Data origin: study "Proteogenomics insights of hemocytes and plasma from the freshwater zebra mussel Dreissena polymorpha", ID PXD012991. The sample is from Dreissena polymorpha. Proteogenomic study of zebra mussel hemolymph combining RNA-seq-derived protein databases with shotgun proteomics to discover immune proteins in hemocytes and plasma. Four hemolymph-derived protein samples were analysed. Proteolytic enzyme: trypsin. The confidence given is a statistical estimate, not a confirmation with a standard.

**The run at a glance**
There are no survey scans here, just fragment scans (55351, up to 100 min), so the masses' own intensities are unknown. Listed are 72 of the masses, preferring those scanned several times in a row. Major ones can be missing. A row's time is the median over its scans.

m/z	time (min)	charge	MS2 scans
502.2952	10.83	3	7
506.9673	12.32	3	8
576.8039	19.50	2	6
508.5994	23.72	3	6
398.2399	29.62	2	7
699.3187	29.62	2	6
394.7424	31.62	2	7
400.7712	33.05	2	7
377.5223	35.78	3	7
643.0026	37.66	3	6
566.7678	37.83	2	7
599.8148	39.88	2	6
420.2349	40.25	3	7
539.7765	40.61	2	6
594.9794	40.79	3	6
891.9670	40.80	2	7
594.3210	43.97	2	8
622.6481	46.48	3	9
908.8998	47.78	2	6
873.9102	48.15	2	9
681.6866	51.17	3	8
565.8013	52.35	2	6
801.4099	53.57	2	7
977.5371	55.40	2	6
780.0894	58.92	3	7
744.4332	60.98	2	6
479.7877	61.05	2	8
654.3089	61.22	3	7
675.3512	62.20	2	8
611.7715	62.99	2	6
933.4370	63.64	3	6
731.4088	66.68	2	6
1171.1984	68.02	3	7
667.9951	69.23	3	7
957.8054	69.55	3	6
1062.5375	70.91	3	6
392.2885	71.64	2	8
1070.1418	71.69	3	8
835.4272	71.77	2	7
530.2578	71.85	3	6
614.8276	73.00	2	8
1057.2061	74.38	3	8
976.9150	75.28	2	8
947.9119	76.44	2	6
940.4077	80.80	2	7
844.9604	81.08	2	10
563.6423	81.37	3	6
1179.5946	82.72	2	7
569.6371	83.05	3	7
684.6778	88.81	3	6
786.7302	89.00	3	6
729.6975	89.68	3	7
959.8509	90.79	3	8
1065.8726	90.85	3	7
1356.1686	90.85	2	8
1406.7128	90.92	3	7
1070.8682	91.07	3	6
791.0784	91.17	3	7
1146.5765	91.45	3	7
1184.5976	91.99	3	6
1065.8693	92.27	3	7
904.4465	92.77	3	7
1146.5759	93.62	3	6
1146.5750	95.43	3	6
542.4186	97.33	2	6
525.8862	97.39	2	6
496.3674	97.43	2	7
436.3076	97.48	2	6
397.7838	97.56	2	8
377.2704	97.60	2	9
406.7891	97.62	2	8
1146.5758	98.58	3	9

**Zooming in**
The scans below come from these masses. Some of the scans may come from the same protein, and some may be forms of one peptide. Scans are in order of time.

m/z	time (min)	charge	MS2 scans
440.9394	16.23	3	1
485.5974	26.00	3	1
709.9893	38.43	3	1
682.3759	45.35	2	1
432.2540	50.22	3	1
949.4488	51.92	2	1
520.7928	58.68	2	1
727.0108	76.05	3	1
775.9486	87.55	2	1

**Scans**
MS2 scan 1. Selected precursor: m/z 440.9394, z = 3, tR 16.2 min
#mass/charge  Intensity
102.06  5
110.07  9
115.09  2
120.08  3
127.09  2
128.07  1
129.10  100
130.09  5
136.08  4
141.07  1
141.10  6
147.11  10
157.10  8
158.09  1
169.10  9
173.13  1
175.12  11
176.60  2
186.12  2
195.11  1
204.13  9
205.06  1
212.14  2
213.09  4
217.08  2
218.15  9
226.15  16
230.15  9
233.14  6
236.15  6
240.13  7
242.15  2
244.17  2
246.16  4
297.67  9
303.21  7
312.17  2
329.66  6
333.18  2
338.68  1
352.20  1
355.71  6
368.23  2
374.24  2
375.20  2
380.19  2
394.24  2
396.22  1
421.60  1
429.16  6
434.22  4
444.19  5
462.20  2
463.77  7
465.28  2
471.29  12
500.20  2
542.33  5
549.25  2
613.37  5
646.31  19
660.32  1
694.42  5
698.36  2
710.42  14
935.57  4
Marked peaks:
| m/z | ion |
|---|---|
| 147.11 | y1 +K |
| 204.13 | y2 +G |
| 303.21 | y3 +V |
| 374.24 | y4 +A |
| 471.29 | y5 +P |
| 236.15 | y5++ |
| 542.33 | y6 +A |
| 613.37 | y7 +A |
| 710.42 | y8 +P |
| 355.71 | y8++ |
| 935.57 | y10 +PK |
| 157.10 | b2 +GV |
| 242.15 | b5++ +TKP |
| 130.09 | y1-NH3 |
| 186.12 | y2-H2O |
| 240.13 | b3-H2O |
| 368.23 | b4-H2O |
| 465.28 | b5-H2O |
| 233.14 | b5-H2O++ |
| 129.10 | a2 |
| 230.15 | a3 |
| 141.10 | PA-CO internal |
| 169.10 | PA internal |
| 226.15 | KP internal |
| 394.24 | PKPA internal |
Top candidate: GVTKPKPAAPAVGK - high, 99%
Protein: RRM domain-containing protein (DPMN_178110, A0A9D4E9Z9)

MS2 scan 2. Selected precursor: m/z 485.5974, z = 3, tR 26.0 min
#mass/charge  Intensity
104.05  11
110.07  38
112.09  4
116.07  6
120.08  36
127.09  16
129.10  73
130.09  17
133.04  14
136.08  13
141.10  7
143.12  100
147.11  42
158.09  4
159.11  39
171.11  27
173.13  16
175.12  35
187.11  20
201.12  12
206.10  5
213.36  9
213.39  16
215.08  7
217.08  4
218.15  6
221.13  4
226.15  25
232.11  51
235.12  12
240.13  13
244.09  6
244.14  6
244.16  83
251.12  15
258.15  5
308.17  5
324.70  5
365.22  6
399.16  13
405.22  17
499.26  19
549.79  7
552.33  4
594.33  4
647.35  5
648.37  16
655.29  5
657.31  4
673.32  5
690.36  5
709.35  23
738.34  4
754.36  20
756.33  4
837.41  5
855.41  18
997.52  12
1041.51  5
Marked peaks:
| m/z | ion |
|---|---|
| 147.11 | y1 +K |
| 244.16 | y2 +P |
| 324.70 | y6++ |
| 997.52 | y9 +PDH |
| 499.26 | y9++ |
| 549.79 | y10++ +T |
| 171.11 | b2 +GL |
| 258.15 | b3 +S |
| 1041.51 | b10 |
| 129.10 | y1-H2O |
| 130.09 | y1-NH3 |
| 226.15 | y2-H2O |
| 690.36 | y13-H2O++ |
| 240.13 | b3-H2O |
| 143.12 | a2 |
| 308.17 | HAV internal |
| 405.22 | PHAV internal |
| 655.29 | PDHPHA internal |
| 110.07 | imm. H |
Top candidate: GLSVTPDHPHAVPK - high, 99%
Protein: SEC7 domain-containing protein (DPMN_005176, A0A9D4RWK6)

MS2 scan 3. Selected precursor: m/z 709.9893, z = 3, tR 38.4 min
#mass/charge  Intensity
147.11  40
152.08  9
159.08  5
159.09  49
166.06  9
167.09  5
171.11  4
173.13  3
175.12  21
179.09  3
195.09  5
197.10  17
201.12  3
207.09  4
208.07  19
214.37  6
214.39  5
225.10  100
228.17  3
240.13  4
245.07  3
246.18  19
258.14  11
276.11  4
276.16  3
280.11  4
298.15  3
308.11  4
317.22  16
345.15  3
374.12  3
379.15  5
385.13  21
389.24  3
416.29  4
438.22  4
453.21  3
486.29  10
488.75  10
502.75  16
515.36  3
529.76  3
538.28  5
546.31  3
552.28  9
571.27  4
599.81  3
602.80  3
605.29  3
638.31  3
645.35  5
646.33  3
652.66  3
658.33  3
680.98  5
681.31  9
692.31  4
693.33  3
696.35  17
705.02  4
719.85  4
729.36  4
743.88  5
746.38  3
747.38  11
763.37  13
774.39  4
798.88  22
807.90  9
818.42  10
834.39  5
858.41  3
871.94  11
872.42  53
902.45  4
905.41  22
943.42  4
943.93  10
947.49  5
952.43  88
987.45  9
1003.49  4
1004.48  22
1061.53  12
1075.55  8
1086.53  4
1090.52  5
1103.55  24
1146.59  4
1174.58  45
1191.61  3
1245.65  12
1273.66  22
Marked peaks:
| m/z | ion |
|---|---|
| 175.12 | y1 +R |
| 546.31 | y4 +NTR |
| 746.38 | y6 +AE |
| 438.22 | y7++ +E |
| 1004.48 | y8 +E |
| 502.75 | y8++ |
| 1103.55 | y9 +V |
| 552.28 | y9++ |
| 602.80 | y10++ +T |
| 638.31 | y11++ +A |
| 719.85 | y12++ +Y |
| 763.37 | y13++ +S |
| 798.88 | y14++ +A |
| 872.42 | y15++ +F |
| 952.43 | y16++ +C(cam) |
| 680.98 | y17+++ +H |
| 225.10 | b2 +SH |
| 385.13 | b3 +C(cam) |
| 658.33 | y5-NH3 |
| 729.36 | y6-NH3 |
| 858.41 | y7-NH3 |
| 987.45 | y8-NH3 |
| 1086.53 | y9-NH3 |
| 943.42 | y16-H2O++ |
| 943.93 | y16-NH3++ |
| 207.09 | b2-H2O |
| 197.10 | a2 |
| 159.08 | AS internal |
| 173.13 | TV-CO internal |
| 201.12 | TV internal |
| 280.11 | C(cam)F-CO internal |
| 308.11 | C(cam)F internal |
| 379.15 | C(cam)FA internal |
| 681.31 | y17+++ isotope |
Top candidate: SHC(cam)FASYATVEEAENTRR - high, 99%
Protein: RRM domain-containing protein (DPMN_178110, A0A9D4E9Z9)

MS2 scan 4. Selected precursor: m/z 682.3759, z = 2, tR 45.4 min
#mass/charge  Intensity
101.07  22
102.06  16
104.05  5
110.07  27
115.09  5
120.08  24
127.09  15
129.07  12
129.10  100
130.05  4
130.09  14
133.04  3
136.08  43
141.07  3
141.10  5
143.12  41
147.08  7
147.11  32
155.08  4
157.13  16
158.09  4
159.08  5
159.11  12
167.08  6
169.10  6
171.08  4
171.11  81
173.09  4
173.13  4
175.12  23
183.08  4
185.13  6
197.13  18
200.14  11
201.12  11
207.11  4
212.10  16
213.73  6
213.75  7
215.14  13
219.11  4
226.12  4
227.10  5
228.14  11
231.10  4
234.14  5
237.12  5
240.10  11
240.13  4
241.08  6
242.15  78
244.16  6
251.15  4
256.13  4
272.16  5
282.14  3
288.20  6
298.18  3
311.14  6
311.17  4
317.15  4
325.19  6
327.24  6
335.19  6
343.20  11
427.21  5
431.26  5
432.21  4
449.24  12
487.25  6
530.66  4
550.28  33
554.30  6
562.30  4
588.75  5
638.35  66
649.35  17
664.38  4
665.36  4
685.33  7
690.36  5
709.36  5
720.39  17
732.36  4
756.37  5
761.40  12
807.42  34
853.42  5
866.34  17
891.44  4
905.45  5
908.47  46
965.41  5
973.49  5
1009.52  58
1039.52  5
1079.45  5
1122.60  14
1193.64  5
Marked peaks:
| m/z | ion |
|---|---|
| 147.11 | y1 +K |
| 234.14 | y2 +S |
| 335.19 | y3 +T |
| 449.24 | y4 +N |
| 550.28 | y5 +T |
| 649.35 | y6 +V |
| 720.39 | y7 +A |
| 807.42 | y8 +S |
| 908.47 | y9 +T |
| 1009.52 | y10 +T |
| 1122.60 | y11 +L |
| 1193.64 | y12 +A |
| 171.11 | b2 +GL |
| 242.15 | b3 +A |
| 129.10 | y1-H2O |
| 130.09 | y1-NH3 |
| 432.21 | y4-NH3 |
| 891.44 | y9-NH3 |
| 143.12 | a2 |
| 272.16 | AVT internal |
| 317.15 | TNT internal |
Top candidate: GLALTTSAVTNTSK - high, 99%
Protein: SEC7 domain-containing protein (DPMN_005176, A0A9D4RWK6)

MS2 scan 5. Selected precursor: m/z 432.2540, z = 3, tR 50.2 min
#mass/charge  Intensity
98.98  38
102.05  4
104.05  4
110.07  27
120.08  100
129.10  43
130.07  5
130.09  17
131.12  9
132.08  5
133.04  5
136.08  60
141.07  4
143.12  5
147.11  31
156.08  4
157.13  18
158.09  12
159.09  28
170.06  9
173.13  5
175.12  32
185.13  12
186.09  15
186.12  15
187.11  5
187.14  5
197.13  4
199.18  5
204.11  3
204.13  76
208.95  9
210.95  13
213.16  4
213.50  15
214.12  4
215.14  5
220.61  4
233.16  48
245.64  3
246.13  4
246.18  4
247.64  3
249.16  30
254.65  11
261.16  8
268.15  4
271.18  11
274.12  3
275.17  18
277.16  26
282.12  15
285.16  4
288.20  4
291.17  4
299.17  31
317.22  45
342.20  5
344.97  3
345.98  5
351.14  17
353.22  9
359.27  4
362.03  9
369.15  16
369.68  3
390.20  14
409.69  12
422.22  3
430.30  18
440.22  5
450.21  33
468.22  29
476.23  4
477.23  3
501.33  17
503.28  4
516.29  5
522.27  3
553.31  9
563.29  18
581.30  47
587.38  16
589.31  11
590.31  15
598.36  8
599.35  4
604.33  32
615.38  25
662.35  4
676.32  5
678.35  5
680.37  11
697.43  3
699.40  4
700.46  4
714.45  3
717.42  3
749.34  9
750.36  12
Marked peaks:
| m/z | ion |
|---|---|
| 147.11 | y1 +K |
| 204.13 | y2 +G |
| 317.22 | y3 +I |
| 430.30 | y4 +L |
| 615.38 | y6 +NA |
| 714.45 | y7 +V |
| 282.12 | b3 +SGH |
| 369.15 | b4 +S |
| 468.22 | b5 +V |
| 581.30 | b6 +L |
| 680.37 | b7 +V |
| 129.10 | y1-H2O |
| 130.09 | y1-NH3 |
| 186.12 | y2-H2O |
| 187.11 | y2-NH3 |
| 598.36 | y6-NH3 |
| 697.43 | y7-NH3 |
| 351.14 | b4-H2O |
| 450.21 | b5-H2O |
| 563.29 | b6-H2O |
| 553.31 | a6 |
| 285.16 | VNA internal |
| 299.17 | NAL internal |
| 110.07 | imm. H |
Top candidate: SGHSVLVNALIGK - high, 99%
Protein: 2-hydroxyacyl-CoA lyase 2 (DPMN_008518, A0A9D4RZ84)
Looks chimeric with: FLTLDAGK/2 at m/z 432.75, with b2 261.16, y3 275.17, y4 390.20, y5 503.28, b5 590.31, y6 604.33, y7 717.42

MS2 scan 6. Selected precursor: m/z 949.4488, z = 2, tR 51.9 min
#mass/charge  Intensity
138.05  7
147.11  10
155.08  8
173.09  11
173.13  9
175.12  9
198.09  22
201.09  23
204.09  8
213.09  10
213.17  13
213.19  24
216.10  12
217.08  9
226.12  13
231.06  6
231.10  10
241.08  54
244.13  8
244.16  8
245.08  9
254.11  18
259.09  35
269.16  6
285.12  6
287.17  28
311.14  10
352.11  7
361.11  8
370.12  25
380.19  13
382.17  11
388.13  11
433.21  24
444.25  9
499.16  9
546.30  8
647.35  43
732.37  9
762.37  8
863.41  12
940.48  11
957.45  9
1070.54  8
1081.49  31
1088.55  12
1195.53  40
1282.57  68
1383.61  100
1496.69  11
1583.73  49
Marked peaks:
| m/z | ion |
|---|---|
| 175.12 | y1 +R |
| 433.21 | y4 +GSN |
| 546.30 | y5 +L |
| 647.35 | y6 +T |
| 762.37 | y7 +D |
| 863.41 | y8 +T |
| 1081.49 | y10 +MS |
| 1195.53 | y11 +N |
| 1282.57 | y12 +S |
| 1383.61 | y13 +T |
| 1496.69 | y14 +L |
| 1583.73 | y15 +S |
| 216.10 | b3 +ASG |
| 198.09 | b3-H2O |
| 217.08 | TD internal |
| 226.12 | SGV-H2O internal |
| 244.13 | SGV internal |
Top candidate: ASGVSLTSNMSTDTLGSNR - high, 99%
Protein: SEC7 domain-containing protein (DPMN_005176, A0A9D4RWK6)

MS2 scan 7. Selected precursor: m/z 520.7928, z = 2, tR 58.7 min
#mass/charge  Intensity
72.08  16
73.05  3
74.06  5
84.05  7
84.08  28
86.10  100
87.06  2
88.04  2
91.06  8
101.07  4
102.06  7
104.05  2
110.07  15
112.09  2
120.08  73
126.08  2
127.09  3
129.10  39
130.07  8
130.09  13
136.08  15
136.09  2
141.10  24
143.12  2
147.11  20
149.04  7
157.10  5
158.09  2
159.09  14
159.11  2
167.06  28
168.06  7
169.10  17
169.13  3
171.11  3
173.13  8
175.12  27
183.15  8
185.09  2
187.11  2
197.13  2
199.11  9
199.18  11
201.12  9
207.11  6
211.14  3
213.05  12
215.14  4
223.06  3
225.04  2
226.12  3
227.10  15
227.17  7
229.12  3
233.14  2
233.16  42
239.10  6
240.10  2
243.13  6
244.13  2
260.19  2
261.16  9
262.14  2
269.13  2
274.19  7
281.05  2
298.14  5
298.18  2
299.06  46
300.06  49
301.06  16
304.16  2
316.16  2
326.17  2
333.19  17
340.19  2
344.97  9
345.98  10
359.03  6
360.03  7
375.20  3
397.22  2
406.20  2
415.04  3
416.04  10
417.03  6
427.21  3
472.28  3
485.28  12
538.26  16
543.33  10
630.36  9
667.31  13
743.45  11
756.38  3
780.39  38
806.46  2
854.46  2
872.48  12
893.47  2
Marked peaks:
| m/z | ion |
|---|---|
| 147.11 | y1 +K |
| 333.19 | y2 +W |
| 543.33 | y4 +PI |
| 630.36 | y5 +S |
| 743.45 | y6 +I |
| 872.48 | y7 +E |
| 485.28 | y8++ +P |
| 169.10 | b2 +AP |
| 298.14 | b3 +E |
| 129.10 | y1-H2O |
| 130.09 | y1-NH3 |
| 316.16 | y2-NH3 |
| 141.10 | a2 |
| 298.18 | ISP internal |
| 340.19 | PEI internal |
| 84.05 | imm. E-H2O |
| 84.08 | imm. K-NH3 |
| 86.10 | imm. L/I |
| 102.06 | imm. E |
| 159.09 | imm. W |
Top candidate: APEISPIWK - high, 99%
Protein: SEC7 domain-containing protein (DPMN_005176, A0A9D4RWK6)

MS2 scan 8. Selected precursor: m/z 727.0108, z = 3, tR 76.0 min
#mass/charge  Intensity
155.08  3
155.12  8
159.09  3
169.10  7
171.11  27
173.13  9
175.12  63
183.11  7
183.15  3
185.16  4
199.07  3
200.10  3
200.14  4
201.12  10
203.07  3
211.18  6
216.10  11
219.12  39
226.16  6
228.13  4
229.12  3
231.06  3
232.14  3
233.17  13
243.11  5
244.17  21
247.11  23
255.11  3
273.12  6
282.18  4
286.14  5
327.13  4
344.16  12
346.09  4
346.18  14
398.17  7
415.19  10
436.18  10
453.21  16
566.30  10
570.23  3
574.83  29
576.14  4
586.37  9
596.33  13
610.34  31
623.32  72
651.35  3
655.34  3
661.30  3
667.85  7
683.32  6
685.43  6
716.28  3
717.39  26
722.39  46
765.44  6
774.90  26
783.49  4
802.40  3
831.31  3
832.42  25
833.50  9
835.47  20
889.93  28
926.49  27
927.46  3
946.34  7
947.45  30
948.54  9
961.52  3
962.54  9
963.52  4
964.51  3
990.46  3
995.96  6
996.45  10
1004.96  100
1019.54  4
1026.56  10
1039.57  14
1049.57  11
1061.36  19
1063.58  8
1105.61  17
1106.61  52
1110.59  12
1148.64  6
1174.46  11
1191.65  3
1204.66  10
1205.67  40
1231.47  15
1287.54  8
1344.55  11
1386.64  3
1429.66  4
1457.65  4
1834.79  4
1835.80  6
Marked peaks:
| m/z | ion |
|---|---|
| 175.12 | y1 +R |
| 453.21 | y3 +YD |
| 566.30 | y4 +I |
| 623.32 | y5 +G |
| 722.39 | y6 +V |
| 835.47 | y7 +L |
| 948.54 | y8 +L |
| 1063.58 | y9 +D |
| 610.34 | y10++ +R |
| 667.85 | y11++ +D |
| 717.39 | y12++ +V |
| 774.90 | y13++ +D |
| 832.42 | y14++ +D |
| 889.93 | y15++ +D |
| 947.45 | y16++ +D |
| 1004.96 | y17++ +D |
| 171.11 | b2 +GI |
| 286.14 | b3 +D |
| 1231.47 | b11 |
| 1344.55 | b12 +L |
| 1457.65 | b13 +L |
| 273.12 | y2-NH3 |
| 436.18 | y3-NH3 |
| 995.96 | y17-H2O++ |
| 996.45 | y17-NH3++ |
| 201.12 | ID-CO internal |
| 203.07 | DD-CO internal |
| 229.12 | ID internal |
| 231.06 | DD internal |
| 346.09 | DDD internal |
Top candidate: GIDDDDDVDRDLLVGIYDR - high, 99%
Protein: SEC7 domain-containing protein (DPMN_005176, A0A9D4RWK6)

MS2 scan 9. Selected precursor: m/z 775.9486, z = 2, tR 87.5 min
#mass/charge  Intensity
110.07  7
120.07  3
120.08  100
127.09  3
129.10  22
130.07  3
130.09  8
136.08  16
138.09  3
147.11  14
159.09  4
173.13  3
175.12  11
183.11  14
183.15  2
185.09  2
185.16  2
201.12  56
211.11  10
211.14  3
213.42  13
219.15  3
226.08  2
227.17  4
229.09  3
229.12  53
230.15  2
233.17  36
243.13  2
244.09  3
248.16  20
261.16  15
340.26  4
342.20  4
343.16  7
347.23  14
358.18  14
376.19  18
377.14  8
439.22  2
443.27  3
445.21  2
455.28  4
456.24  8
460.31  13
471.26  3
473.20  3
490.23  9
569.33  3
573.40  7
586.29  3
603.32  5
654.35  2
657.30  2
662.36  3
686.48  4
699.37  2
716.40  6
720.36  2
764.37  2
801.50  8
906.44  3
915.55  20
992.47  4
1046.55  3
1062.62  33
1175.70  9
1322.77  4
Marked peaks:
| m/z | ion |
|---|---|
| 147.11 | y1 +K |
| 248.16 | y2 +T |
| 347.23 | y3 +V |
| 460.31 | y4 +L |
| 573.40 | y5 +L |
| 686.48 | y6 +L |
| 915.55 | y8 +ND |
| 1062.62 | y9 +F |
| 1175.70 | y10 +L |
| 1322.77 | y11 +F |
| 229.12 | b2 +EV |
| 376.19 | b3 +F |
| 129.10 | y1-H2O |
| 130.09 | y1-NH3 |
| 230.15 | y2-H2O |
| 211.11 | b2-H2O |
| 358.18 | b3-H2O |
| 471.26 | b4-H2O |
| 201.12 | a2 |
| 227.17 | LL internal |
| 233.17 | FL-CO internal |
| 261.16 | FL internal |
| 340.26 | LLL internal |
| 342.20 | DLL internal |
| 343.16 | NDL internal |
| 377.14 | FND internal |
| 490.23 | LFND internal |
| 120.08 | imm. F |
Top candidate: EVFLFNDLLLVTK - high, 99%
Protein: SEC7 domain-containing protein (DPMN_005176, A0A9D4RWK6)

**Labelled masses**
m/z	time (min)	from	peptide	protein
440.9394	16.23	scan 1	GVTKPKPAAPAVGK	RRM domain-containing protein (A0A9D4E9Z9)
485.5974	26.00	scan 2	GLSVTPDHPHAVPK	SEC7 domain-containing protein (A0A9D4RWK6)
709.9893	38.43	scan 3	SHC(cam)FASYATVEEAENTRR	RRM domain-containing protein (A0A9D4E9Z9)
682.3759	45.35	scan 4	GLALTTSAVTNTSK	SEC7 domain-containing protein (A0A9D4RWK6)
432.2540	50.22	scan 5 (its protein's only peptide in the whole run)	SGHSVLVNALIGK	2-hydroxyacyl-CoA lyase 2 (A0A9D4RZ84) (rests on one peptide)
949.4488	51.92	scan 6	ASGVSLTSNMSTDTLGSNR	SEC7 domain-containing protein (A0A9D4RWK6)
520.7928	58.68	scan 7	APEISPIWK	SEC7 domain-containing protein (A0A9D4RWK6)
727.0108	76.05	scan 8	GIDDDDDVDRDLLVGIYDR	SEC7 domain-containing protein (A0A9D4RWK6)
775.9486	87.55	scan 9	EVFLFNDLLLVTK	SEC7 domain-containing protein (A0A9D4RWK6)

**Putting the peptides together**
- Scans 1 and 3: 2 peptides of RRM domain-containing protein (DPMN_178110, A0A9D4E9Z9). These scans cover residues 230-247 and 277-290 of its 821 residues.
- Scans 2, 4, 6, 7, 8 and 9: 6 peptides of SEC7 domain-containing protein (DPMN_005176, A0A9D4RWK6). These scans cover residues 459-477, 562-570, 635-648, 818-836, 898-910 and 1097-1110 of its 1136 residues.